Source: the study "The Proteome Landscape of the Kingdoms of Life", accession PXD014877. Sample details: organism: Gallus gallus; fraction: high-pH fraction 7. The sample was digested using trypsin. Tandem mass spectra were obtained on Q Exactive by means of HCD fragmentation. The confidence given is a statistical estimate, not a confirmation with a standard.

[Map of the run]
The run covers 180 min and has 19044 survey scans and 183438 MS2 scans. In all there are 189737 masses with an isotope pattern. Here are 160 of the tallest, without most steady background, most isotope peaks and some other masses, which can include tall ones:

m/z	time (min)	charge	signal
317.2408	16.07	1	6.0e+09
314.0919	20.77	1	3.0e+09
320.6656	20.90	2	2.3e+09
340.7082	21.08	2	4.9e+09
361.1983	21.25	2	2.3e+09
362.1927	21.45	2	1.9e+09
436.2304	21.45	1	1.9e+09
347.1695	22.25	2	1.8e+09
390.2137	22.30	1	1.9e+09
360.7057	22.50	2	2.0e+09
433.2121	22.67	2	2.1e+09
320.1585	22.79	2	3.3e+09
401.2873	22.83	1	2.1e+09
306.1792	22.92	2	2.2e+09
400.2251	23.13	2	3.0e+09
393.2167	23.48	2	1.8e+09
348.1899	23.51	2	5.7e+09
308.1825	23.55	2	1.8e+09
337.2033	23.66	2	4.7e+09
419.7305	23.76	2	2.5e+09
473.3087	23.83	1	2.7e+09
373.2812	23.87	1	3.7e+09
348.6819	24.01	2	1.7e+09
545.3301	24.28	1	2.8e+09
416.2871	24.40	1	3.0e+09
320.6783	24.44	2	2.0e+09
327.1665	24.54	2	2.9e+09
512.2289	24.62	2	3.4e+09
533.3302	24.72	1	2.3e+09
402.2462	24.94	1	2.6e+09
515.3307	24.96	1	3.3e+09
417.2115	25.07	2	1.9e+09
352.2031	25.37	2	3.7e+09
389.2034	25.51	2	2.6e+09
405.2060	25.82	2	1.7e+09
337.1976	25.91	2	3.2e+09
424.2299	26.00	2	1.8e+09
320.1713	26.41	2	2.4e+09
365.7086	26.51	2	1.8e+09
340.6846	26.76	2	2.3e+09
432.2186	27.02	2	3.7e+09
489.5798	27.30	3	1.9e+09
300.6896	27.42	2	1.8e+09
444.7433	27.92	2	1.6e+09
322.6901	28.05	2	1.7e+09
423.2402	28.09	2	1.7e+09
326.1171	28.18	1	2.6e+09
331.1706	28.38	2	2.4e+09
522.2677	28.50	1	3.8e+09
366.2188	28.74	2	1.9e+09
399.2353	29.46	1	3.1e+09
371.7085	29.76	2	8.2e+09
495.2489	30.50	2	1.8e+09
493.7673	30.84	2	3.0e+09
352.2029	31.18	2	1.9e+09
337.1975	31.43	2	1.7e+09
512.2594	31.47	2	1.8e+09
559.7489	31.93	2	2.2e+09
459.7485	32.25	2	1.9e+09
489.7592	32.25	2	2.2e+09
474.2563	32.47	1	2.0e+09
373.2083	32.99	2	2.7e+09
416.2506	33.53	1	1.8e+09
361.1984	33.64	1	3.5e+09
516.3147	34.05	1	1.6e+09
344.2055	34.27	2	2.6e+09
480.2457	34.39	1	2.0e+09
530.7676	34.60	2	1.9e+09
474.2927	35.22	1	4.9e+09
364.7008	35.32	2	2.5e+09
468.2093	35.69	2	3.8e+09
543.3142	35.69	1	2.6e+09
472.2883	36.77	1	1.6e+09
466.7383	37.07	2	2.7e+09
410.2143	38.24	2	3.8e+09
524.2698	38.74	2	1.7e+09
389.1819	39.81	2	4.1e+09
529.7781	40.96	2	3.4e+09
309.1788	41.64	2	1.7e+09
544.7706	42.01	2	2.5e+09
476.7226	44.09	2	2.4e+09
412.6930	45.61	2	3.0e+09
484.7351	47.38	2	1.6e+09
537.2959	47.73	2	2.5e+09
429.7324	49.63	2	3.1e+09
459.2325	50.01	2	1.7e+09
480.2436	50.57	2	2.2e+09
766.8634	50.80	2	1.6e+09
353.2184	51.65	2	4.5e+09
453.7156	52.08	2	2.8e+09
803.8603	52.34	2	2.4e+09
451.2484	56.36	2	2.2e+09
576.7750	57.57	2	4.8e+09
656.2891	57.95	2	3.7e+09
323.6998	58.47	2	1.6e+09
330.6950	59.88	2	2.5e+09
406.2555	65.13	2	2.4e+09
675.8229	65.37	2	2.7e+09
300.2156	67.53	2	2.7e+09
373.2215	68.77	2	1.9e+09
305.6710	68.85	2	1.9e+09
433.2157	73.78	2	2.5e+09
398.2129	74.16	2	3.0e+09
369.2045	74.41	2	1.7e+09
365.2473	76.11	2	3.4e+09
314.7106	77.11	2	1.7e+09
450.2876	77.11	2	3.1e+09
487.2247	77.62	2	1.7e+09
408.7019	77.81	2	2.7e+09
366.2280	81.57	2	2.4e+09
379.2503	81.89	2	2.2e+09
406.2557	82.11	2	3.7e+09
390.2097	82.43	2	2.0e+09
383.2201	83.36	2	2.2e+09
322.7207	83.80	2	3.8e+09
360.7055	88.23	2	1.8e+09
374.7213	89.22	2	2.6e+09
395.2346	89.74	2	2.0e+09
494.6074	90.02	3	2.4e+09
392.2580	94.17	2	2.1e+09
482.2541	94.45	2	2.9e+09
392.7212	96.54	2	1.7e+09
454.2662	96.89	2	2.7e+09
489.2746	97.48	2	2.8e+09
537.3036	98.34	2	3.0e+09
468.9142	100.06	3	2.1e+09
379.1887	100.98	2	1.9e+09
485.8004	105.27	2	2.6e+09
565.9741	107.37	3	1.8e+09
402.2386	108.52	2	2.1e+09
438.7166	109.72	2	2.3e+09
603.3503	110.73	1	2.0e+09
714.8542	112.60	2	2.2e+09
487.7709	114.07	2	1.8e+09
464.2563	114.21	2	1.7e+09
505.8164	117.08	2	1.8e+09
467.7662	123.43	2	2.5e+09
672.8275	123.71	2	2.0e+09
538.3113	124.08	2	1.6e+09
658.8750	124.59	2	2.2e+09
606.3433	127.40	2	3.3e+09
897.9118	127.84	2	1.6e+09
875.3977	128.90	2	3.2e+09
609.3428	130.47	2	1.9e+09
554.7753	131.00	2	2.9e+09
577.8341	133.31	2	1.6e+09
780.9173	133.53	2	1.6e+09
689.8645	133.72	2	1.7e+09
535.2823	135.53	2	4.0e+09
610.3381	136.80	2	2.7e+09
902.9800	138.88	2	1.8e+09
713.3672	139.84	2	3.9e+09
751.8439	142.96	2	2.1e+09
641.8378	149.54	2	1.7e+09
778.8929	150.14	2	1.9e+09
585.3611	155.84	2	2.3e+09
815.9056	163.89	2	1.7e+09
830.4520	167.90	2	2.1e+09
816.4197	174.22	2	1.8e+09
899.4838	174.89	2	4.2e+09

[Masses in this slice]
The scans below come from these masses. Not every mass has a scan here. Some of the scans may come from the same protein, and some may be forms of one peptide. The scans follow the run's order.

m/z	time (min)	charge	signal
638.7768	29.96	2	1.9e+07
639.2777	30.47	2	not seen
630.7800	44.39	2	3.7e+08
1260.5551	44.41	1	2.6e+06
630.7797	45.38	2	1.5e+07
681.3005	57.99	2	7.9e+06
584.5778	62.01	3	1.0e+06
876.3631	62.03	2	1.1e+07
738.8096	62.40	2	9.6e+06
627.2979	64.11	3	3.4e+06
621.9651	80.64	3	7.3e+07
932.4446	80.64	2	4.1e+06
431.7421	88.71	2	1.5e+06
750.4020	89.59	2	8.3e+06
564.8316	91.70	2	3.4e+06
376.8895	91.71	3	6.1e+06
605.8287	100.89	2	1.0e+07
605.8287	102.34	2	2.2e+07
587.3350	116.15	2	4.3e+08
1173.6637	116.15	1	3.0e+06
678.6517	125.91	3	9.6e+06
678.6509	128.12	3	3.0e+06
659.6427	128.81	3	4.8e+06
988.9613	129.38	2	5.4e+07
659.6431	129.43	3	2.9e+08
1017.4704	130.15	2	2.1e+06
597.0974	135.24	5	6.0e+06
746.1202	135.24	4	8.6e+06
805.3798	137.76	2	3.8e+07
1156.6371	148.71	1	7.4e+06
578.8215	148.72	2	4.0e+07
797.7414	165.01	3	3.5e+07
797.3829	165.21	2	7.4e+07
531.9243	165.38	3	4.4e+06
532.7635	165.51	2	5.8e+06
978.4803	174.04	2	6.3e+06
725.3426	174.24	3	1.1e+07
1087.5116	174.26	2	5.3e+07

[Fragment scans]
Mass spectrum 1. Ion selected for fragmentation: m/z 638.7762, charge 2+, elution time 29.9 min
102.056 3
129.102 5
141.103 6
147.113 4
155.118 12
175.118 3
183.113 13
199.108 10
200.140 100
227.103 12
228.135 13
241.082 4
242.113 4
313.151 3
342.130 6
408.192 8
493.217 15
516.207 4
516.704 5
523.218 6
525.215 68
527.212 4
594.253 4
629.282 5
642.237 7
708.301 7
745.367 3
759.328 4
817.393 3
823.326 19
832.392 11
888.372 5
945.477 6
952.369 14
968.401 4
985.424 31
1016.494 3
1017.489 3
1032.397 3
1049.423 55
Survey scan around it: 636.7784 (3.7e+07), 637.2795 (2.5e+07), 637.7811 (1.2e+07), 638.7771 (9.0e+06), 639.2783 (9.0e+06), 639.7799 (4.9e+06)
Leading candidate: NIPEDNADM(+15.99)NK [99%]
Protein: Bifunctional purine biosynthesis protein ATIC (ATIC, P31335)
Peak identities:
mz,ion
102.056,E immonium
129.102,y1-H2O+
147.113,y1+
199.108,int. PE-CO
200.140,a2+
227.103,int. PE
228.135,b2+
342.130,int. PED
408.192,y3+
493.217,y9-CH4SO++
516.207,y9-H2O++
516.704,y9-NH3++
523.218,y4+
525.215,y9++
527.212,int. PEDNA
594.253,y5+
642.237,int. PEDNAD
708.301,y6+
759.328,y7-CH4SO+
823.326,y7+
888.372,y8-CH4SO+
952.369,y8+
985.424,y9-CH4SO+
1032.397,y9-NH3+
1049.423,y9+

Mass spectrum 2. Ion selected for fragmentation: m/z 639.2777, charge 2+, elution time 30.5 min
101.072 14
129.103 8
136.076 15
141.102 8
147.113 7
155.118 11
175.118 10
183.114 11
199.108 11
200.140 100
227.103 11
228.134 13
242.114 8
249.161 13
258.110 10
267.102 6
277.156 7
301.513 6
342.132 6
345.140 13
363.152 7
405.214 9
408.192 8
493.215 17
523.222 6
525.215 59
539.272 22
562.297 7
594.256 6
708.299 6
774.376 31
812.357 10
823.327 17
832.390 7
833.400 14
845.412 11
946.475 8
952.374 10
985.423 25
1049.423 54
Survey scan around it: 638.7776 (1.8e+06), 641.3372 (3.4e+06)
Leading candidate: NIPEDNADM(+15.99)NK as its M+1 isotope [99%]
Protein: Bifunctional purine biosynthesis protein ATIC (ATIC, P31335)
Peak identities:
mz,ion
129.103,y1-H2O+
147.113,y1+
199.108,int. PE-CO
200.140,a2+
227.103,int. PE
228.134,b2+
342.132,int. PED
408.192,y3+
493.215,y9-CH4SO++
523.222,y4+
525.215,y9++
594.256,y5+
708.299,y6+
823.327,y7+
952.374,y8+
985.423,y9-CH4SO+
1049.423,y9+

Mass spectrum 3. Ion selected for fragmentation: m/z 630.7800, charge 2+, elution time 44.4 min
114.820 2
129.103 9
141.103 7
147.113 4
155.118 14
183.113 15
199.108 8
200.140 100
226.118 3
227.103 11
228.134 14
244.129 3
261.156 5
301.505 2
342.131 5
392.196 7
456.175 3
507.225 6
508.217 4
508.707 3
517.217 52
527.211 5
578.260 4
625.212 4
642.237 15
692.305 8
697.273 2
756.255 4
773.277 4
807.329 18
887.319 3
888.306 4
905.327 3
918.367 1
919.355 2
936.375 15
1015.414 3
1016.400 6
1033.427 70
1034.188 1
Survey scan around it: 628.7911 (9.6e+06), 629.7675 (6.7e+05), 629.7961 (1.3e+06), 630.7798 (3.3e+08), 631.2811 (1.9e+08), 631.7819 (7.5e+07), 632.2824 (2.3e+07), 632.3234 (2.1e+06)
Relative to scan 1, this peptide measures about 15.99 Da lighter. Recurring here: scan 1's b2+ and y1+. Moved by the same mass: scan 1's y3+ to 392.196, y4+ to 507.225, y5+ to 578.260, y6+ to 692.305, y7+ to 807.329.
Leading candidate: NIPEDNADMNK [99%]
Protein: Bifunctional purine biosynthesis protein ATIC (ATIC, P31335)
Peak identities:
mz,ion
129.103,y1-H2O+
147.113,y1+
199.108,int. PE-CO
200.140,a2+
227.103,int. PE
228.134,b2+
244.129,y2-NH3+
261.156,y2+
342.131,int. PED
392.196,y3+
456.175,int. PEDN
507.225,y4+
508.217,y9-H2O++
508.707,y9-NH3++
517.217,y9++
527.211,int. PEDNA
578.260,y5+
642.237,int. PEDNAD
692.305,y6+
807.329,y7+
918.367,y8-H2O+
919.355,y8-NH3+
936.375,y8+
1015.414,y9-H2O+
1016.400,y9-NH3+
1033.427,y9+

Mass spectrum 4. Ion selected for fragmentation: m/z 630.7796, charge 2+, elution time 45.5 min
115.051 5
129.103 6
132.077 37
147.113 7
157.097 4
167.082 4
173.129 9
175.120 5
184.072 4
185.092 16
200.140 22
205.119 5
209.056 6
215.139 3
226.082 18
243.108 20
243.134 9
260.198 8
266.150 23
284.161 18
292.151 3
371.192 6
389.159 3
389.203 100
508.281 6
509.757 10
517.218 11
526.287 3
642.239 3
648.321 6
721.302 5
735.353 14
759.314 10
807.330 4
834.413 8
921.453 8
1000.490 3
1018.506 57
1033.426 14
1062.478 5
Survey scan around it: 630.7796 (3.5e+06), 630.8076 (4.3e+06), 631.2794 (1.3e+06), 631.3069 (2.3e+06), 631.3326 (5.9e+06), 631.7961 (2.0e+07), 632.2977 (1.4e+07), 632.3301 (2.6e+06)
Same precursor as scan 3. Recurring here: scan 3's y1+, y7+, y9+ and y9++.
Leading candidate: NIPEDNADMNK [90%]
Protein: Bifunctional purine biosynthesis protein ATIC (ATIC, P31335)
Peak identities:
mz,ion
129.103,y1-H2O+
147.113,y1+
200.140,a2+
517.218,y9++
807.330,y7+
1033.426,y9+
Likely co-fragmented peptide: NQPSVSGSEDIK (2+), giving b2+ 243.108, y2+ 260.198, y6+ 648.321, y7+ 735.353, y9+ 921.453, y10+ 1018.506

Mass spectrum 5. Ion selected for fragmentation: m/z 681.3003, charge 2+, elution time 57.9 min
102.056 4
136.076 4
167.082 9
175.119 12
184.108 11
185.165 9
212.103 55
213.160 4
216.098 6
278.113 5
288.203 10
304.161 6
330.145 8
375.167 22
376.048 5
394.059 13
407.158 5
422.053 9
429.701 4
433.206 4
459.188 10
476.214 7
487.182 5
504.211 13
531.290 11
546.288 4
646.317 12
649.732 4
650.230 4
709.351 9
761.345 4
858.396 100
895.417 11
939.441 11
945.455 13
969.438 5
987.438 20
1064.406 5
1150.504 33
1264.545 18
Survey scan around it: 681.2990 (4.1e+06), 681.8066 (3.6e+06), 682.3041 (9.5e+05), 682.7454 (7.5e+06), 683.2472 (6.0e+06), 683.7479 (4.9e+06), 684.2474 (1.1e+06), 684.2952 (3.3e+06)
Leading candidate: PNYEPDDNEIR [99%]
Protein: Bifunctional purine biosynthesis protein ATIC (ATIC, P31335)
Peak identities:
mz,ion
102.056,E immonium
136.076,Y immonium
175.119,y1+
184.108,a2+
212.103,b2+
278.113,int. NY
288.203,y2+
375.167,b3+
407.158,int. NYE
429.701,y7++
476.214,a4+
487.182,b4-NH3+
504.211,b4+
531.290,y4+
646.317,y5+
761.345,y6+
858.396,y7+
969.438,y8-H2O+
987.438,y8+
1150.504,y9+
1264.545,y10+

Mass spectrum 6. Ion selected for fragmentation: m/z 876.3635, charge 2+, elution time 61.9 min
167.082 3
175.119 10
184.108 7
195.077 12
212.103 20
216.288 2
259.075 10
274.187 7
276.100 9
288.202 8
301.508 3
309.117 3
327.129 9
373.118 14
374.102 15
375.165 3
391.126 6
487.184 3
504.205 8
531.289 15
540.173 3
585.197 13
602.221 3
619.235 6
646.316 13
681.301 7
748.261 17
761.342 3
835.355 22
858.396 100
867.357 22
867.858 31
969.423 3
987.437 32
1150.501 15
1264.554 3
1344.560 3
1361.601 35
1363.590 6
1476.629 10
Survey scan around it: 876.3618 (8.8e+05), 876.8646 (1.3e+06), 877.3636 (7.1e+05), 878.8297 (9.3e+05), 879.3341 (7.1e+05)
Relative to scan 5, this peptide measures about 390.13 Da heavier. The peaks in common include scan 5's y2+, y4+, y5+, y6+, y7+, y8+, y9+ and y10+. Moved by the same mass: that scan's b2+ to 602.221 (b5+ here).
Leading candidate: QM(+15.99)DPNYEPDDNEIR [99%]
Protein: Bifunctional purine biosynthesis protein ATIC (ATIC, P31335)
Peak identities:
mz,ion
175.119,y1+
212.103,b2-CH4SO+
259.075,b2-NH3+
276.100,b2+
288.202,y2+
327.129,b3-CH4SO+
373.118,b3-H2O+
374.102,b3-NH3+
375.165,int. PNY
391.126,b3+
504.205,int. PNYE
531.289,y4+
585.197,b5-NH3+
602.221,b5+
646.316,y5+
681.301,y11++
748.261,b6-NH3+
761.342,y6+
858.396,y7+
867.357,p-H2O++
867.858,p-NH3++
969.423,y8-H2O+
987.437,y8+
1150.501,y9+
1264.554,y10+
1344.560,y11-NH3+
1361.601,y11+
1476.629,y12+

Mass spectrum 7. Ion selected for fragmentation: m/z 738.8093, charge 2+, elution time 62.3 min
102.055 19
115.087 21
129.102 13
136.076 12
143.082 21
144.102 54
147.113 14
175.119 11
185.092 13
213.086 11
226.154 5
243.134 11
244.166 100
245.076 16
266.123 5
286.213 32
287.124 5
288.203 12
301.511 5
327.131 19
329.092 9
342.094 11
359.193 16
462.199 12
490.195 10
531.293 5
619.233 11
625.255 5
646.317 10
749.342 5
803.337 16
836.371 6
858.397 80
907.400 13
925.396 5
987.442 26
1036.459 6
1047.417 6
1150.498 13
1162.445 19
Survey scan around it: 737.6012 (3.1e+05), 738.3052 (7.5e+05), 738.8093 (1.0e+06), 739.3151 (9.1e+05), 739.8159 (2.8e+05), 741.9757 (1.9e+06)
Against scan 5, this peptide measures about 115.02 Da heavier. Recurring here: scan 5's y1+, y2+, y4+, y5+, y7+, y8+ and y9+. Moved by the same mass: that scan's b3+ to 490.195 (b4+ here), b4+ to 619.233 (b5+ here).
Leading candidate: DPNYEPDDNEIR [90%]
Protein: Bifunctional purine biosynthesis protein ATIC (ATIC, P31335)
Peak identities:
mz,ion
102.055,E immonium
136.076,Y immonium
175.119,y1+
185.092,a2+
213.086,b2+
288.203,y2+
327.131,b3+
462.199,a4+
490.195,b4+
531.293,y4+
619.233,b5+
646.317,y5+
858.397,y7+
987.442,y8+
1150.498,y9+

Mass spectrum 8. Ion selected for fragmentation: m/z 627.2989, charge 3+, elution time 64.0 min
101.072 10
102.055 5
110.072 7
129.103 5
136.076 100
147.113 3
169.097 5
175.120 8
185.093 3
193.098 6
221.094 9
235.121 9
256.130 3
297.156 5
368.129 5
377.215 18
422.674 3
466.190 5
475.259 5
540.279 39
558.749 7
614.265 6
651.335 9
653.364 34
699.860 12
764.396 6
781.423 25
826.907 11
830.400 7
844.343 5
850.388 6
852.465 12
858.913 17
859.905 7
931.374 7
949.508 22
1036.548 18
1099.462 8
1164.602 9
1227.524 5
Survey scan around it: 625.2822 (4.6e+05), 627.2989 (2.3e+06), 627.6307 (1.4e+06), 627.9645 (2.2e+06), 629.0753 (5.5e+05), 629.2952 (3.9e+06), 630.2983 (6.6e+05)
Leading candidate: YGM(+15.99)NPHQSPAQLYTTR [99%]
Protein: Bifunctional purine biosynthesis protein ATIC (ATIC, P31335)
Peak identities:
mz,ion
101.072,Q immonium
110.072,H immonium
136.076,Y immonium
169.097,int. PA
175.120,y1+
185.093,int. SP
193.098,a2+
221.094,b2+
235.121,int. PH
256.130,int. SPA
297.156,int. PAQ
368.129,b3+
377.215,y3+
422.674,b7++
466.190,b8++
475.259,y8++
540.279,y4+
614.265,b11++
651.335,y11++
653.364,y5+
699.860,y12++
764.396,y6-NH3+
781.423,y6+
826.907,y15-CH4SO++
830.400,y14++
844.343,b7+
852.465,y7+
858.913,y15++
931.374,b8+
949.508,y8+
1036.548,y9+
1099.462,b10+
1164.602,y10+
1227.524,b11+

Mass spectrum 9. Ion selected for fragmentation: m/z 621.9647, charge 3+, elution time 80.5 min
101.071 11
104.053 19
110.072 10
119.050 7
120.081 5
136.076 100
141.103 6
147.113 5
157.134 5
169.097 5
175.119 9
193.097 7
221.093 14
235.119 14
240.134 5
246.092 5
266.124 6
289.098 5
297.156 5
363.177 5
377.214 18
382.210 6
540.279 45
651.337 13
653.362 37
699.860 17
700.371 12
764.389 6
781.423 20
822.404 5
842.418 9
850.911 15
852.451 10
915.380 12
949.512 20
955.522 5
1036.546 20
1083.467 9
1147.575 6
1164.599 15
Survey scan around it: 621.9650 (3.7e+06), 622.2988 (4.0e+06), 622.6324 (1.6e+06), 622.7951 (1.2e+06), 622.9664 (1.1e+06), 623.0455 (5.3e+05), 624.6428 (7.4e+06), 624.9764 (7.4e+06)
Compared with scan 8, the neutral mass is about 16.00 Da lighter. Recurring here: scan 8's y5+, y6+, y7+, y8+, y9+, y10+, y11++ and y12++. Moved by the same mass, divided by the ion's charge: that scan's b8+ to 915.380, b10+ to 1083.467, y14++ to 822.404, y15++ to 850.911.
Leading candidate: YGMNPHQSPAQLYTTR [99%]
Protein: Bifunctional purine biosynthesis protein ATIC (ATIC, P31335)
Peak identities:
mz,ion
101.071,Q immonium
104.053,M immonium
110.072,H immonium
136.076,Y immonium
141.103,int. PA-CO
169.097,int. PA
175.119,y1+
193.097,a2+
221.093,b2+
235.119,int. PH
246.092,int. MN
266.124,int. HQ
297.156,int. PAQ
363.177,int. PHQ
377.214,y3+
382.210,y6-H2O++
540.279,y4+
651.337,y11++
653.362,y5+
699.860,y12++
764.389,y6-NH3+
781.423,y6+
822.404,y14++
850.911,y15++
852.451,y7+
915.380,b8+
949.512,y8+
1036.546,y9+
1083.467,b10+
1147.575,y10-NH3+
1164.599,y10+

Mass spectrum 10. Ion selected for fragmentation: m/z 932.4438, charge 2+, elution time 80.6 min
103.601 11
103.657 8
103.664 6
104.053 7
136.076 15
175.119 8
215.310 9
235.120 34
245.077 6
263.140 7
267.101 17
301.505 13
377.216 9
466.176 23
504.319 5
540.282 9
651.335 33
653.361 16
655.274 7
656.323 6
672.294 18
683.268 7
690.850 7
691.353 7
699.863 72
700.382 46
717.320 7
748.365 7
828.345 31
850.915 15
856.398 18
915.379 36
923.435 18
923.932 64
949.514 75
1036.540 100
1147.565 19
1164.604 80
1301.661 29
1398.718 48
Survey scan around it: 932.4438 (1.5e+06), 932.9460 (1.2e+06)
Same neutral mass as scan 9, at another charge and at about the same time. Recurring here: scan 9's y4+, y5+, y8+, y9+, y10+, y11++, y12++ and y15++.
Leading candidate: YGMNPHQSPAQLYTTR [99%]
Protein: Bifunctional purine biosynthesis protein ATIC (ATIC, P31335)
Peak identities:
mz,ion
104.053,M immonium
136.076,Y immonium
175.119,y1+
235.120,int. PH
377.216,y3+
466.176,b4+
540.282,y4+
651.335,y11++
653.361,y5+
683.268,b6-NH3+
690.850,y12-H2O++
691.353,y12-NH3++
699.863,y12++
748.365,y13-NH3++
828.345,b7+
850.915,y15++
915.379,b8+
923.435,p-H2O++
923.932,p-NH3++
949.514,y8+
1036.540,y9+
1164.604,y10+
1301.661,y11+
1398.718,y12+

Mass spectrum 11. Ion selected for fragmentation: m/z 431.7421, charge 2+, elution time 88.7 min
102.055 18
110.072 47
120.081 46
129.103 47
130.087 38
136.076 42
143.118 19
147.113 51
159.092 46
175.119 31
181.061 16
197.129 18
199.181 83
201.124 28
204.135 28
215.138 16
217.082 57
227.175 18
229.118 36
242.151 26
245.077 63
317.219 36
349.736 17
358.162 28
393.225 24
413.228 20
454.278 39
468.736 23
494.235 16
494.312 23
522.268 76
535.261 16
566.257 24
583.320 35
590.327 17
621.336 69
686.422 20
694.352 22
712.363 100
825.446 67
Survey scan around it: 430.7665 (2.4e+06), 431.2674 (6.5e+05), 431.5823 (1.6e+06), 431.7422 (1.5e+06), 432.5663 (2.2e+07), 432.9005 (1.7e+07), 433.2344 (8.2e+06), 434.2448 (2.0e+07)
Leading candidate: AGLVEFAR [95%]
Protein: Bifunctional purine biosynthesis protein ATIC (ATIC, P31335)
Peak identities:
mz,ion
102.055,E immonium
120.081,F immonium
175.119,y1+
242.151,b3+
393.225,y3+
522.268,y4+
621.336,y5+
Likely co-fragmented peptide: ILDEIEEHGIK (3+), giving y1+ 147.113, b2+ 227.175, y3+ 317.219, y4+ 454.278, y5+ 583.320, y6+ 712.363, y7+ 825.446

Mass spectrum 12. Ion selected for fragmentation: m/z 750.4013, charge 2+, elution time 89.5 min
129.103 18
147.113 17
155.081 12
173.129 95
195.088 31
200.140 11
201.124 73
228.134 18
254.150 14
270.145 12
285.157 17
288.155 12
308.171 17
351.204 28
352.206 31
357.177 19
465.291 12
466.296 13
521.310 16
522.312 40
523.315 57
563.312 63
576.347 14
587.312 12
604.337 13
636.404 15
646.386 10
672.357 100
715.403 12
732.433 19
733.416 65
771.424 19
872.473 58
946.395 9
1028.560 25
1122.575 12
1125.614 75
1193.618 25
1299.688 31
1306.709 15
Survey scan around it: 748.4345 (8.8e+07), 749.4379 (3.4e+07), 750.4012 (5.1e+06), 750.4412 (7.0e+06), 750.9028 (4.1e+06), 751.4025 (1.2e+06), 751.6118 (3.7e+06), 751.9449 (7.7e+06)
Leading candidate: TVSSPGVTVPEAVEK [99%]
Protein: Bifunctional purine biosynthesis protein ATIC (ATIC, P31335)
Peak identities:
mz,ion
129.103,y1-H2O+
147.113,y1+
155.081,int. PG
173.129,a2+
201.124,b2+
254.150,int. PGV
270.145,b3-H2O+
288.155,b3+
357.177,b4-H2O+
563.312,y11++
672.357,y6+
771.424,y7+
872.473,y8+
1028.560,y10+
1125.614,y11+
1299.688,y13+

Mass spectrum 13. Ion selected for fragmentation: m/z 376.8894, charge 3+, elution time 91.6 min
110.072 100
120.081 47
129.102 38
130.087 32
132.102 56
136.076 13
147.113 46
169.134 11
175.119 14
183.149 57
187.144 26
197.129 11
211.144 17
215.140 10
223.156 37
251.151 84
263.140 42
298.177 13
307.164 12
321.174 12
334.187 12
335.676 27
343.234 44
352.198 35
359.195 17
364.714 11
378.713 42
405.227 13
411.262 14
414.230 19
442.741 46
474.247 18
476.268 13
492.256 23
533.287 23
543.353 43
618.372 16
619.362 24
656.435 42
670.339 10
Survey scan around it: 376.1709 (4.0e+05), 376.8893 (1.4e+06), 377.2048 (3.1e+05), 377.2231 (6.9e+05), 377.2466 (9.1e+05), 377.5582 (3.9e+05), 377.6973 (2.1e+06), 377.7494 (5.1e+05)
Leading candidate: TLHPAVHAGIL [99%]
Protein: Bifunctional purine biosynthesis protein ATIC (ATIC, P31335) (or a close relative)
Peak identities:
mz,ion
110.072,H immonium
132.102,y1+
187.144,a2+
197.129,b2-H2O+
215.140,b2+
334.187,b3-H2O+
352.198,b3+
378.713,b7++
405.227,b8-H2O++
414.230,b8++
442.741,b9++
533.287,int. PAVHAG
619.362,b6+

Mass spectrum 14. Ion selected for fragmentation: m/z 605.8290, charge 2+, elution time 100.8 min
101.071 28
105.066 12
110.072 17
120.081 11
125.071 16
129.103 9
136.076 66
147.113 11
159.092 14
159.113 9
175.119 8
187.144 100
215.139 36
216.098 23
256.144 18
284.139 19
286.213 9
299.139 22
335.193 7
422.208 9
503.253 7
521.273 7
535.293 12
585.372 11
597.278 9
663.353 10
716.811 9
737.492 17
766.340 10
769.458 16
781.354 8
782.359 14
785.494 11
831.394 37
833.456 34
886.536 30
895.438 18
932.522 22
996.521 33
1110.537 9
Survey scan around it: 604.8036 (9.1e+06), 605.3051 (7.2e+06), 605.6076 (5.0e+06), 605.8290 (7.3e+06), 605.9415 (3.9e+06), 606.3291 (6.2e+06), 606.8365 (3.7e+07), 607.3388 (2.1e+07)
Leading candidate: TLYGLQLM(+15.99)QK [99%]
Protein: Bifunctional purine biosynthesis protein ATIC (ATIC, P31335)
Peak identities:
mz,ion
101.071,Q immonium
129.103,y1-H2O+
136.076,Y immonium
147.113,y1+
187.144,a2+
215.139,b2+
422.208,y3+
535.293,y4+
663.353,y5+
769.458,y7-CH4SO+
833.456,y7+
932.522,y8-CH4SO+
996.521,y8+

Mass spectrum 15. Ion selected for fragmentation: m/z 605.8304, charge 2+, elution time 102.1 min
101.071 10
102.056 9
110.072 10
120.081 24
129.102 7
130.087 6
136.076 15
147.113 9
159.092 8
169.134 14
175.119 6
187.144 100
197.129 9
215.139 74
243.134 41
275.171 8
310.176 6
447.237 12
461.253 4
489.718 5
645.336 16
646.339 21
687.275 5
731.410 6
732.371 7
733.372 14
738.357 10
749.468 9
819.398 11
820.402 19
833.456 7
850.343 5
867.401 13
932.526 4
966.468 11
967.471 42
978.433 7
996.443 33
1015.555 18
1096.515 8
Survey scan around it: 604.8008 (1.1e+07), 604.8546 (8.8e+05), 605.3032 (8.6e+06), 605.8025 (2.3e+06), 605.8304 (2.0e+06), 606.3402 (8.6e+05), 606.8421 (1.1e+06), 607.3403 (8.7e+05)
Same precursor as scan 14. Shared peaks include scan 14's b2+, y1+ and y7+.
Leading candidate: TLYGLQLM(+15.99)QK [90%]
Protein: Bifunctional purine biosynthesis protein ATIC (ATIC, P31335)
Peak identities:
mz,ion
101.071,Q immonium
129.102,y1-H2O+
130.087,y1-NH3+
136.076,Y immonium
147.113,y1+
187.144,a2+
197.129,b2-H2O+
215.139,b2+
275.171,y2+
833.456,y7+
932.526,y8-CH4SO+
Likely co-fragmented peptide: LEFSSPSWQK (2+), giving b2+ 243.134, y3+ 461.253, y5+ 645.336, y6+ 732.371, y7+ 819.398, y8+ 966.468

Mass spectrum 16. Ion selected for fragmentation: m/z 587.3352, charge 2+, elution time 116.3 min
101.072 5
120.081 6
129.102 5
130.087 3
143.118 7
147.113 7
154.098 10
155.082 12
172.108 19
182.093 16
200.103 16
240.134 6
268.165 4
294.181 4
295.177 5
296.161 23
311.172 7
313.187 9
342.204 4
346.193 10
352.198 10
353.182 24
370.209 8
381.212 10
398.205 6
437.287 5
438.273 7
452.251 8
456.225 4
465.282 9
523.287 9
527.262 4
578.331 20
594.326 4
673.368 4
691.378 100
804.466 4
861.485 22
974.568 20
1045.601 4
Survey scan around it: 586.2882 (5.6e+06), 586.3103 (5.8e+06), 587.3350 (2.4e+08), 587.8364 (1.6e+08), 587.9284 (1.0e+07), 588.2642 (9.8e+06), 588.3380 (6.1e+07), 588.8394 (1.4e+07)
Leading candidate: QALGIPAAASFK [99%]
Protein: Bifunctional purine biosynthesis protein ATIC (ATIC, P31335)
Peak identities:
mz,ion
101.072,a1+
120.081,F immonium
129.102,y1-H2O+
130.087,y1-NH3+
147.113,y1+
172.108,a2+
182.093,b2-H2O+
200.103,b2+
240.134,int. PAA
268.165,int. GIP
294.181,y2+
295.177,b3-H2O+
296.161,b3-NH3+
311.172,int. PAAA
313.187,b3+
346.193,y7++
352.198,b4-H2O+
353.182,b4-NH3+
370.209,b4+
381.212,y3+
398.205,int. PAAAS
452.251,y4+
465.282,b5-H2O+
523.287,y5+
578.331,p-H2O++
594.326,y6+
673.368,y7-H2O+
691.378,y7+
804.466,y8+
861.485,y9+
974.568,y10+
1045.601,y11+

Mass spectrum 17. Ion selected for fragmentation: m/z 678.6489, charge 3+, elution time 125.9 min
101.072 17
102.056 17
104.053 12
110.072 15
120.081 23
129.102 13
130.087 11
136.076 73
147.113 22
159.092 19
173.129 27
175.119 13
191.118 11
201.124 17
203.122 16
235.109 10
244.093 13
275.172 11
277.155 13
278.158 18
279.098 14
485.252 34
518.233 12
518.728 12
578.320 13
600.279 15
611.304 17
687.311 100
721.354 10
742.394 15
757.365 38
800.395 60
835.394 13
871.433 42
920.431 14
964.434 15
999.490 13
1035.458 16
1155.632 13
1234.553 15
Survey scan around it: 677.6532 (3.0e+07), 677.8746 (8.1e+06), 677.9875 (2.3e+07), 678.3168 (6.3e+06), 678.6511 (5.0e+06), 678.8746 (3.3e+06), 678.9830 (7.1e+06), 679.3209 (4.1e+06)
Leading candidate: no reliable match

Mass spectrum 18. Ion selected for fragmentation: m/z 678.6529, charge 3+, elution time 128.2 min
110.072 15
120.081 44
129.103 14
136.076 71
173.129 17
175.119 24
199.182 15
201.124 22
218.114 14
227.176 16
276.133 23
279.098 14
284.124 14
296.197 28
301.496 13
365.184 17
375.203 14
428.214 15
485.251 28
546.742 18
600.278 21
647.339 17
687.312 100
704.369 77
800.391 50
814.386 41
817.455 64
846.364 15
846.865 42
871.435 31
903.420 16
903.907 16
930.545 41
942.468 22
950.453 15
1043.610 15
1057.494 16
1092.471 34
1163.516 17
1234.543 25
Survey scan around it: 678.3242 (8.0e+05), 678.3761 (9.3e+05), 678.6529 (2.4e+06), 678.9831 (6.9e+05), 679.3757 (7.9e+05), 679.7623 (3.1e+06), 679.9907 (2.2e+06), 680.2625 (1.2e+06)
Leading candidate: AFTH(+57.02)TAQYDAAISDYFR [45%] / (+57.02)-AFTHTAQYDAAISDYFR [15%] / another sequence or form [40%]
Same sequence; the site is what is uncertain.
Protein: Bifunctional purine biosynthesis protein ATIC (ATIC, P31335), if the peptide is right
Peak identities, assuming the first:
mz,ion
110.072,H immonium
120.081,F immonium
136.076,Y immonium
173.129,int. IS-CO
175.119,y1+
201.124,int. IS
279.098,int. YD
485.251,y3+
546.742,b9++
600.278,y4+
687.312,y5+
800.391,y6+
814.386,b7+
871.435,y7+
942.468,y8+
1057.494,y9+
1092.471,b9+
1163.516,b10+
1234.543,b11+

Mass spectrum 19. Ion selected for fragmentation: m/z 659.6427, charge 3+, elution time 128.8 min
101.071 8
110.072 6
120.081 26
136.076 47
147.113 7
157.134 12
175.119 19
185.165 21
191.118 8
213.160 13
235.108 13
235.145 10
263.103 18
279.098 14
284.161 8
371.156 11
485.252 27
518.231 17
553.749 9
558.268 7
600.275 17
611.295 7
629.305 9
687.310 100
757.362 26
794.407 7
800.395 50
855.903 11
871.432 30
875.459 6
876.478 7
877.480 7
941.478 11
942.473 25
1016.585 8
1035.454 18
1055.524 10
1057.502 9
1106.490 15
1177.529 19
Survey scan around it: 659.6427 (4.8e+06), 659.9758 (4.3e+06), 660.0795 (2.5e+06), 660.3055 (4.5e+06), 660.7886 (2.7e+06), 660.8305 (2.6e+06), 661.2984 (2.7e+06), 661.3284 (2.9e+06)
Leading candidate: AFTHTAQYDAAISDYFR [99%]
Protein: Bifunctional purine biosynthesis protein ATIC (ATIC, P31335)
Peak identities:
mz,ion
101.071,Q immonium
110.072,H immonium
120.081,F immonium
136.076,Y immonium
175.119,y1+
191.118,a2+
279.098,int. YD
485.252,y3+
518.231,b9++
553.749,b10++
558.268,b5+
600.275,y4+
611.295,b6-H2O+
629.305,b6+
687.310,y5+
757.362,b7+
800.395,y6+
871.432,y7+
942.473,y8+
1035.454,b9+
1057.502,y9+
1106.490,b10+
1177.529,b11+

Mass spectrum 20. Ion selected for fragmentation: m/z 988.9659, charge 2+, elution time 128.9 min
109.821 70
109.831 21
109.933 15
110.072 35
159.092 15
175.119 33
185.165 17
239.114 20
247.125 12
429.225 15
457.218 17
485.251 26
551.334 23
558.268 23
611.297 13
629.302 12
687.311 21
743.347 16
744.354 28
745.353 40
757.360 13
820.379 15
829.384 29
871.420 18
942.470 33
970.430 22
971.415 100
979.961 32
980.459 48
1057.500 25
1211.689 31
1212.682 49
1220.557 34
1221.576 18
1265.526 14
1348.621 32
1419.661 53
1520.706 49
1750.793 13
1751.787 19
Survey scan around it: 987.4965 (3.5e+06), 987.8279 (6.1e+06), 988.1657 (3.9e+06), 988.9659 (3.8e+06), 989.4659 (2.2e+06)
Same neutral mass as scan 19, at another charge and at about the same time. The peaks in common include that scan's b6+, b7+, y1+, y3+, y5+, y7+, y8+ and y9+.
Leading candidate: AFTHTAQYDAAISDYFR [90%]
Protein: Bifunctional purine biosynthesis protein ATIC (ATIC, P31335)
Peak identities:
mz,ion
110.072,H immonium
175.119,y1+
239.114,int. TH
429.225,a4+
457.218,b4+
485.251,y3+
558.268,b5+
611.297,b6-H2O+
629.302,b6+
687.311,y5+
757.360,b7+
820.379,y14-H2O++
829.384,y14++
871.420,y7+
942.470,y8+
979.961,p-H2O++
980.459,p-NH3++
1057.500,y9+
1220.557,y10+
1348.621,y11+
1419.661,y12+
1520.706,y13+

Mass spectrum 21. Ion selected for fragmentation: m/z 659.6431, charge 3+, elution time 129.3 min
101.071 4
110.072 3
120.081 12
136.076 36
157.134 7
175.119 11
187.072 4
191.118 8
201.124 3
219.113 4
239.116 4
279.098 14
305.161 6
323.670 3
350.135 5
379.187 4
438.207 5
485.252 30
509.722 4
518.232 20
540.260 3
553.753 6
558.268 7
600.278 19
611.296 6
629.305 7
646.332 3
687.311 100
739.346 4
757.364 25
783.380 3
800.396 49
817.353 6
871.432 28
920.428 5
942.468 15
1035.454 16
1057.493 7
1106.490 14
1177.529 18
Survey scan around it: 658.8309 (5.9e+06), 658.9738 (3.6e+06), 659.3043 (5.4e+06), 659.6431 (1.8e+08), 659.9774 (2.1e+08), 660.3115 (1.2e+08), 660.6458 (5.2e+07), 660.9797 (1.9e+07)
Same precursor as scan 19. The peaks in common include that scan's y1+, y3+, y4+, y5+, y6+, y7+, y8+ and y9+.
Leading candidate: AFTHTAQYDAAISDYFR [99%]
Protein: Bifunctional purine biosynthesis protein ATIC (ATIC, P31335)
Peak identities:
mz,ion
101.071,Q immonium
110.072,H immonium
120.081,F immonium
136.076,Y immonium
175.119,y1+
187.072,int. DA
191.118,a2+
201.124,int. IS
219.113,b2+
239.116,int. TH
279.098,int. YD
305.161,y2-NH3+
350.135,int. YDA
379.187,b7++
438.207,int. HTAQ
485.252,y3+
509.722,b9-NH3++
518.232,b9++
540.260,b5-H2O+
553.753,b10++
558.268,b5+
600.278,y4+
611.296,b6-H2O+
629.305,b6+
687.311,y5+
739.346,b7-H2O+
757.364,b7+
800.396,y6+
871.432,y7+
920.428,b8+
942.468,y8+
1035.454,b9+
1057.493,y9+
1106.490,b10+
1177.529,b11+

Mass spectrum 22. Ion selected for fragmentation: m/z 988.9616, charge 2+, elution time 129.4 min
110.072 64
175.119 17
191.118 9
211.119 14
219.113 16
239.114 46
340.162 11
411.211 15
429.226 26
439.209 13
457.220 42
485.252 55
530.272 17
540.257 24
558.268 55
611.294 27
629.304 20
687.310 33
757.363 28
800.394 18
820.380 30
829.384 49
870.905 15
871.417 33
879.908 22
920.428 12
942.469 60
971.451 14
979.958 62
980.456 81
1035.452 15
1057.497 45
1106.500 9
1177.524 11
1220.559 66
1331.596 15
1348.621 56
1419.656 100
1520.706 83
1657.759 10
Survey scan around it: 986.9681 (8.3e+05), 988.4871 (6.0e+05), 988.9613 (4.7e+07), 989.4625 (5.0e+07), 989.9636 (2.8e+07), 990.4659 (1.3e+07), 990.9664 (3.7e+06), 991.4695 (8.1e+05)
The same neutral mass as scan 21, at another charge and at about the same time. The peaks in common include scan 21's b10+, b11+, y1+, y3+, y5+, y6+, y8+ and y9+.
Leading candidate: AFTHTAQYDAAISDYFR [99%]
Protein: Bifunctional purine biosynthesis protein ATIC (ATIC, P31335)
Peak identities:
mz,ion
110.072,H immonium
175.119,y1+
191.118,a2+
211.119,int. TH-CO
219.113,b2+
239.114,int. TH
340.162,int. THT
429.226,a4+
439.209,b4-H2O+
457.220,b4+
485.252,y3+
530.272,a5+
540.257,b5-H2O+
558.268,b5+
611.294,b6-H2O+
629.304,b6+
687.310,y5+
757.363,b7+
800.394,y6+
820.380,y14-H2O++
829.384,y14++
870.905,y15-H2O++
879.908,y15++
920.428,b8+
942.469,y8+
979.958,p-H2O++
980.456,p-NH3++
1035.452,b9+
1057.497,y9+
1106.500,b10+
1177.524,b11+
1220.559,y10+
1331.596,y11-NH3+
1348.621,y11+
1419.656,y12+
1520.706,y13+
1657.759,y14+

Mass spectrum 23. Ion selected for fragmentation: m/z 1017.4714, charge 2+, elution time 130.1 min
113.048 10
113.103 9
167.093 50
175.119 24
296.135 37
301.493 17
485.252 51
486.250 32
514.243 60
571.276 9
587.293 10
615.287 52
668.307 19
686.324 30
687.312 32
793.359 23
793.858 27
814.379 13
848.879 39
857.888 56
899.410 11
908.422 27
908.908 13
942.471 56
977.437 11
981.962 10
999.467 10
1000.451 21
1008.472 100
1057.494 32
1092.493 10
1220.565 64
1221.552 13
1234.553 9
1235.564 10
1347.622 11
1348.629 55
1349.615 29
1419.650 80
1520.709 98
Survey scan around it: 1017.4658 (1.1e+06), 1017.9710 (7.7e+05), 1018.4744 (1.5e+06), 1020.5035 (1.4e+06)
Leading candidate: no reliable match

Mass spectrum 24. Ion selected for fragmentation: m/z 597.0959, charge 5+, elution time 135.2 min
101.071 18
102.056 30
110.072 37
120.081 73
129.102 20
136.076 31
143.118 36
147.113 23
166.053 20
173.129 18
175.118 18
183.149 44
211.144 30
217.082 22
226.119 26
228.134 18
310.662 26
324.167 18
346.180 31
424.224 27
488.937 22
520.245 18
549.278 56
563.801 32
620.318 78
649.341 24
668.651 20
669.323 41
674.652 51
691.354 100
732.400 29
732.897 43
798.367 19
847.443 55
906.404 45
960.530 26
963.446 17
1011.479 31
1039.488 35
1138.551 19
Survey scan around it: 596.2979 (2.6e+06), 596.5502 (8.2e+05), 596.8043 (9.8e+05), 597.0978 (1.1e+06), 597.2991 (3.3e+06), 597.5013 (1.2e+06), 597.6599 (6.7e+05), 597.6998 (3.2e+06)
Leading candidate: HVSPAGAAVGIPLSEEEAQVC(+57.02)MVHDLHK [90%]
Protein: Bifunctional purine biosynthesis protein ATIC (ATIC, P31335)
Peak identities:
mz,ion
101.071,Q immonium
102.056,E immonium
110.072,H immonium
129.102,y1-H2O+
147.113,y1+
183.149,int. IP-CO
211.144,int. IP
217.082,int. SE
226.119,int. PAG
228.134,int. QV
310.662,b7++
324.167,b3+
346.180,b8++
424.224,b10++
520.245,y8++
549.278,b6+
620.318,b7+
649.341,y5+
669.323,y11++
674.652,y17+++
691.354,b8+
798.367,y13++
847.443,b10+
906.404,y15++
960.530,b11+
1011.479,y17++
1039.488,y8+
1138.551,y9+

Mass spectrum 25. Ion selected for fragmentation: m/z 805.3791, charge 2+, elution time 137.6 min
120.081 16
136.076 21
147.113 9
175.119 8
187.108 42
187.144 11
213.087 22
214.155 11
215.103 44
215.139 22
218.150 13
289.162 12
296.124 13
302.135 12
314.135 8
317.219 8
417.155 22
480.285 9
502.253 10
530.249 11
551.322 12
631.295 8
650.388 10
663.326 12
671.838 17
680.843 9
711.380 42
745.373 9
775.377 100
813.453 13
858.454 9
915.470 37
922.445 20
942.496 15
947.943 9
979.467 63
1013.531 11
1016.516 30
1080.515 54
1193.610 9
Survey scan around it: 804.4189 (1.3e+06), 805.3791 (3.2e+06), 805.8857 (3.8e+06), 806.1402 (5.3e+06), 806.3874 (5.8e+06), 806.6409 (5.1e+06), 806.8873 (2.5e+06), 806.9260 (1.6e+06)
Leading candidate: DVSDLTGFPEM(+15.99)LGGR [99%]
Protein: Bifunctional purine biosynthesis protein ATIC (ATIC, P31335)
Peak identities:
mz,ion
120.081,F immonium
175.119,y1+
187.108,a2+
187.144,int. LT-CO
215.103,b2+
215.139,int. LT
289.162,y3+
302.135,b3+
502.253,a5+
530.249,b5+
631.295,b6+
711.380,y7-CH4SO+
775.377,y7+
915.470,y9-CH4SO+
922.445,y8+
979.467,y9+
1016.516,y10-CH4SO+
1080.515,y10+

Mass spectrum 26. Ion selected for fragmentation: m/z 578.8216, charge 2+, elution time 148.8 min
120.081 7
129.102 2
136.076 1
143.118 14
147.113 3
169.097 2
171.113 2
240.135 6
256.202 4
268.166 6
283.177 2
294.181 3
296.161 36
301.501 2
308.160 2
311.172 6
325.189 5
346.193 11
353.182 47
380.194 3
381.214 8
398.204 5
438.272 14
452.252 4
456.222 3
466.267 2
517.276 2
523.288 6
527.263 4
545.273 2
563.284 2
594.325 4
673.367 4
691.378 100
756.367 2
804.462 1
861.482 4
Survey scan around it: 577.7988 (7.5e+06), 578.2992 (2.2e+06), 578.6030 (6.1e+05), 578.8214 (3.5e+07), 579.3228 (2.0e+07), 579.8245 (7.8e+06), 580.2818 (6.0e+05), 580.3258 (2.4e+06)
Compared with scan 16, the neutral mass is about 17.03 Da lighter. Recurring here: that scan's y3+, y4+, y5+, y6+, y7+, y7++, y8+ and y9+. Moved by the same mass: scan 16's b3+ to 296.161, b4+ to 353.182.
Leading candidate: (-17.03)-QALGIPAAASFK [99%]
Protein: Bifunctional purine biosynthesis protein ATIC (ATIC, P31335)
Peak identities:
mz,ion
120.081,F immonium
129.102,y1-H2O+
143.118,int. LG-CO
147.113,y1+
169.097,int. PA
171.113,int. LG
240.135,int. PAA
268.166,a3+
294.181,y2+
296.161,b3+
311.172,int. PAAA
325.189,a4+
346.193,y7++
353.182,b4+
381.214,y3+
398.204,int. PAAAS
438.272,a5+
452.252,y4+
466.267,b5+
523.288,y5+
545.273,int. PAAASF
594.325,y6+
673.367,y7-H2O+
691.378,y7+
804.462,y8+
861.482,y9+

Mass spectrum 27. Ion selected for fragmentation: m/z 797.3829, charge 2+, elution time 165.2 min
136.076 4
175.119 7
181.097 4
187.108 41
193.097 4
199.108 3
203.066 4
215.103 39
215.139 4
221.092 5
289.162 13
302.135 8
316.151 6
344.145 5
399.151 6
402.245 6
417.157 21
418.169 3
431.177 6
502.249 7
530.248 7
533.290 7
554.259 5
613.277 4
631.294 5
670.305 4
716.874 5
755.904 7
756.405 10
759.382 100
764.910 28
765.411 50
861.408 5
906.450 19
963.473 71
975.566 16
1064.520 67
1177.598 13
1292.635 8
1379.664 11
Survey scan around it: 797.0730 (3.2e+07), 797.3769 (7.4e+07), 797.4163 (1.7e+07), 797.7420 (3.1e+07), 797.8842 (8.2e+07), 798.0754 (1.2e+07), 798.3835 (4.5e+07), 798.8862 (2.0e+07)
Compared with scan 25, the neutral mass is about 15.99 Da lighter. Shared peaks include that scan's b2+, b3+, b5+, b6+, y1+ and y3+. Shifted by that mass: that scan's y7+ to 759.382, y8+ to 906.450, y9+ to 963.473, y10+ to 1064.520.
Leading candidate: DVSDLTGFPEMLGGR [99%]
Protein: Bifunctional purine biosynthesis protein ATIC (ATIC, P31335)
Peak identities:
mz,ion
175.119,y1+
187.108,a2+
203.066,int. SD
215.103,b2+
215.139,int. LT
289.162,y3+
302.135,b3+
316.151,int. SDL
399.151,b4-H2O+
402.245,y4+
502.249,a5+
530.248,b5+
533.290,y5+
613.277,b6-H2O+
631.294,b6+
670.305,b7-H2O+
759.382,y7+
906.450,y8+
963.473,y9+
1064.520,y10+
1177.598,y11+
1292.635,y12+
1379.664,y13+

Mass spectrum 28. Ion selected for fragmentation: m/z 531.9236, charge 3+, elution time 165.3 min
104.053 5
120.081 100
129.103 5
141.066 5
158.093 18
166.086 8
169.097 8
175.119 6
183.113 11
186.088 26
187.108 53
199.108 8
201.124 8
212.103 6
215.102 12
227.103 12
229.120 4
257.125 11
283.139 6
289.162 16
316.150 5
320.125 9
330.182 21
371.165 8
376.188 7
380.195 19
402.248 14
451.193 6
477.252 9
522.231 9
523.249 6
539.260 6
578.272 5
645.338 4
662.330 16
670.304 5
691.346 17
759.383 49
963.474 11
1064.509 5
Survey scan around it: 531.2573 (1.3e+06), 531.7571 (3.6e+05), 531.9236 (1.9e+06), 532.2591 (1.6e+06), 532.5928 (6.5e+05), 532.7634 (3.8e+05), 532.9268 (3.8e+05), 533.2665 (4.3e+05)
The same neutral mass as scan 27, in a different charge state and at about the same time. Recurring here: that scan's b2+, y1+, y3+, y4+, y7+ and y9+.
Leading candidate: DVSDLTGFPEMLGGR [99%]
Protein: Bifunctional purine biosynthesis protein ATIC (ATIC, P31335)
Peak identities:
mz,ion
104.053,M immonium
120.081,F immonium
158.093,y1-NH3+
175.119,y1+
187.108,a2+
199.108,int. PE-CO
201.124,int. DL-CO
215.102,b2+
227.103,int. PE
229.120,int. DL
289.162,y3+
316.150,int. SDL
380.195,y7++
402.248,y4+
662.330,y6+
670.304,b7-H2O+
759.383,y7+
963.474,y9+

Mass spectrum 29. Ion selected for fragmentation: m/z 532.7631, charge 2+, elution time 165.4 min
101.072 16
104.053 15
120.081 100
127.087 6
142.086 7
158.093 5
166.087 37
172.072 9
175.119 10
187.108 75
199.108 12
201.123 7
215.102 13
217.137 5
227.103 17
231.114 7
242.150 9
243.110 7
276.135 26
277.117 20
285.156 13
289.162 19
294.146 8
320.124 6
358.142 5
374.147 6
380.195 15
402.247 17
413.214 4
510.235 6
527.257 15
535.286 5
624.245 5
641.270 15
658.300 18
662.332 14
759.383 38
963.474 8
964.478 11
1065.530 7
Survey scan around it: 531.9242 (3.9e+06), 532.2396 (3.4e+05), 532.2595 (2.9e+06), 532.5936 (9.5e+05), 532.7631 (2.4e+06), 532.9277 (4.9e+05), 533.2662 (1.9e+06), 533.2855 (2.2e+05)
Relative to scan 28, this peptide measures about 529.24 Da lighter. Recurring here: that scan's y1+, y3+, y4+, y6+, y7+, y7++ and y9+.
Leading candidate: TGFPEMLGGR [99%]
Protein: Bifunctional purine biosynthesis protein ATIC (ATIC, P31335)
Peak identities:
mz,ion
104.053,M immonium
120.081,F immonium
158.093,y1-NH3+
175.119,y1+
289.162,y3+
358.142,int. PEM
380.195,y7++
402.247,y4+
662.332,y6+
759.383,y7+
963.474,y9+

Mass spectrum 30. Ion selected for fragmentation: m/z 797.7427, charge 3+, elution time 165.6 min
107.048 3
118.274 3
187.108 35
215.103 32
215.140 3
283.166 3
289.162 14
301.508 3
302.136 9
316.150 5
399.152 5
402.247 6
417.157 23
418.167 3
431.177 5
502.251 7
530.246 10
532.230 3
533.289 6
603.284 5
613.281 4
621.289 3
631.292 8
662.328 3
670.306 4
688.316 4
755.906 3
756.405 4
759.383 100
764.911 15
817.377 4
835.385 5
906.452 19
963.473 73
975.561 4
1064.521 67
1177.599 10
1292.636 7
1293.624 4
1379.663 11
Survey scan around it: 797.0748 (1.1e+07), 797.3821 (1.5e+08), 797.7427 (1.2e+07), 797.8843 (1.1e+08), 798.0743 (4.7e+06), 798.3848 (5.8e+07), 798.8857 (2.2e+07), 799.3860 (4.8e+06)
Leading candidate: DAGLPVSRDVSDLTGFPEMLGGR as its M+2 isotope [90%]
Protein: a variant or close relative of Bifunctional purine biosynthesis protein ATIC (ATIC, P31335)
Peak identities:
mz,ion
187.108,int. VS
215.103,int. DV
215.140,int. LT
289.162,y3+
302.136,int. DVS
316.150,int. SDL
402.247,y4+
533.289,y5+
662.328,y6+
759.383,y7+
906.452,y8+
963.473,y9+
1064.521,y10+
1177.599,y11+
1292.636,y12+
1379.663,y13+

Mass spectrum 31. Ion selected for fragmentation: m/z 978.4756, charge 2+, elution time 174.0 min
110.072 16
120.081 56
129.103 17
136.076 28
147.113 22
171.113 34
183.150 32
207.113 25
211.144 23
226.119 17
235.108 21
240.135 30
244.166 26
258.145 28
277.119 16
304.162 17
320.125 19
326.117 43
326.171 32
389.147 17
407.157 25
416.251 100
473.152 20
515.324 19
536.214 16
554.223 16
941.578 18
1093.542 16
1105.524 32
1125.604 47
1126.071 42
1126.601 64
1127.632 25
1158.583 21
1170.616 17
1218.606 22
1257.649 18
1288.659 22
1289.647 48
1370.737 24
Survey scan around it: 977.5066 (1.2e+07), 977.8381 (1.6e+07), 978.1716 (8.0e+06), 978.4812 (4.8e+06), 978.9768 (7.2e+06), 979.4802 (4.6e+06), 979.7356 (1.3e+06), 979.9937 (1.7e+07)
Leading candidate: SFGDFIALSDIC(+57.02)DVPTAK [99%]
Protein: Bifunctional purine biosynthesis protein ATIC (ATIC, P31335)
Peak identities:
mz,ion
120.081,F immonium
129.103,y1-H2O+
147.113,y1+
207.113,a2+
235.108,b2+
320.125,int. FGD
389.147,b4-H2O+
407.157,b4+
416.251,y4+
515.324,y5+
536.214,b5-H2O+
554.223,b5+
1105.524,y10+
1218.606,y11+
1289.647,y12+

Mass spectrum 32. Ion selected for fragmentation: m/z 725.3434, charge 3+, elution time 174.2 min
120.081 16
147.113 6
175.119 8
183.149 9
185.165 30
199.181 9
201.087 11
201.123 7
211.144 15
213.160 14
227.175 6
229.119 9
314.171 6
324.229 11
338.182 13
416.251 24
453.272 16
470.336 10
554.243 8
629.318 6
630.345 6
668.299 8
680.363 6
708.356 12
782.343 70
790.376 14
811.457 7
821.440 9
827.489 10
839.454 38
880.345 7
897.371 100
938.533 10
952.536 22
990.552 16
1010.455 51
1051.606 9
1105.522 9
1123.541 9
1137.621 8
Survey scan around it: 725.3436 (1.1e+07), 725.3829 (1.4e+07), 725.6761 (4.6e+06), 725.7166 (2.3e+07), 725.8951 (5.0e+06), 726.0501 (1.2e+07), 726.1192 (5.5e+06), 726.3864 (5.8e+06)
Relative to scan 31, this peptide measures about 218.07 Da heavier. Recurring here: that scan's y1+, y4+ and y10+.
Leading candidate: MSSFGDFIALSDIC(+57.02)DVPTAK [90%]
Protein: Bifunctional purine biosynthesis protein ATIC (ATIC, P31335)
Peak identities:
mz,ion
120.081,F immonium
147.113,y1+
201.123,y2-NH3+
416.251,y4+
630.345,y6+
790.376,y7+
1105.522,y10+
Likely co-fragmented peptide: LVPLLETGDIIIDGGNSEYR (3+), giving y1+ 175.119, b2+ 213.160, y2+ 338.182, y5+ 668.299, y7+ 782.343, y8+ 897.371, y9+ 1010.455, b10+ 1051.606, y10+ 1123.541

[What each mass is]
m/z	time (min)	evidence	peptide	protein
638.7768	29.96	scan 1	NIPEDNADM(+15.99)NK	ATIC
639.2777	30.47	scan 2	NIPEDNADM(+15.99)NK as its M+1 isotope	ATIC
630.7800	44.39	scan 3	NIPEDNADMNK	ATIC
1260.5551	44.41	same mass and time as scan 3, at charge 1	NIPEDNADMNK	ATIC
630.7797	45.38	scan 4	NIPEDNADMNK	ATIC
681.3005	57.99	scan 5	PNYEPDDNEIR	ATIC
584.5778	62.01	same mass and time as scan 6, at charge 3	QM(+15.99)DPNYEPDDNEIR	ATIC
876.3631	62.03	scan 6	QM(+15.99)DPNYEPDDNEIR	ATIC
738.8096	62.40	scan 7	DPNYEPDDNEIR	ATIC
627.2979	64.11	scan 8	YGM(+15.99)NPHQSPAQLYTTR	ATIC
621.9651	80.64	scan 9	YGMNPHQSPAQLYTTR	ATIC
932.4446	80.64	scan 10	YGMNPHQSPAQLYTTR	ATIC
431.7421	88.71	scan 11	AGLVEFAR	ATIC
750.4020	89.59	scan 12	TVSSPGVTVPEAVEK	ATIC
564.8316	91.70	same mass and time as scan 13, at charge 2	TLHPAVHAGIL	ATIC (or a close relative)
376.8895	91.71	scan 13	TLHPAVHAGIL	ATIC (or a close relative)
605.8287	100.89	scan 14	TLYGLQLM(+15.99)QK	ATIC
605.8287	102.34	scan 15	TLYGLQLM(+15.99)QK	ATIC
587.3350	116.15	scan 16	QALGIPAAASFK	ATIC
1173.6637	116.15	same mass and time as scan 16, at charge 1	QALGIPAAASFK	ATIC
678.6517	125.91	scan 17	unknown	-
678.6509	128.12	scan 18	AFTH(+57.02)TAQYDAAISDYFR (only a guess)	ATIC, if the peptide is right
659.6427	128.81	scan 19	AFTHTAQYDAAISDYFR	ATIC
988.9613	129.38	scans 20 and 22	AFTHTAQYDAAISDYFR	ATIC
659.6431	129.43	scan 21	AFTHTAQYDAAISDYFR	ATIC
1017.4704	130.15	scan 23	unknown	-
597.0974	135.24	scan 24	HVSPAGAAVGIPLSEEEAQVC(+57.02)MVHDLHK	ATIC
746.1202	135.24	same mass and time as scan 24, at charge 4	HVSPAGAAVGIPLSEEEAQVC(+57.02)MVHDLHK	ATIC
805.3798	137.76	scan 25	DVSDLTGFPEM(+15.99)LGGR	ATIC
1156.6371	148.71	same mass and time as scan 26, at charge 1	(-17.03)-QALGIPAAASFK	ATIC
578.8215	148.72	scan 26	(-17.03)-QALGIPAAASFK	ATIC
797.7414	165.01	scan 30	DAGLPVSRDVSDLTGFPEMLGGR as its M+2 isotope	a variant or close relative of ATIC
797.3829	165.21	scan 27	DVSDLTGFPEMLGGR	ATIC
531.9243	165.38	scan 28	DVSDLTGFPEMLGGR	ATIC
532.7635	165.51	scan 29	TGFPEMLGGR	ATIC
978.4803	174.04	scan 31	SFGDFIALSDIC(+57.02)DVPTAK	ATIC
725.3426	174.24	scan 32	MSSFGDFIALSDIC(+57.02)DVPTAK	ATIC
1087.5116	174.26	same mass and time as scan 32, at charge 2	MSSFGDFIALSDIC(+57.02)DVPTAK	ATIC

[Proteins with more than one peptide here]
- Scans 1, 2, 3, 4, 5, 6, 7, 8, 9, 10, 11, 12, 13, 14, 15, 16, 19, 20, 21, 22, 24, 25, 26, 27, 28, 29, 30, 31 and 32: 17 peptides of Bifunctional purine biosynthesis protein ATIC (ATIC, P31335) or of its close relatives. Scan 18 may belong here too.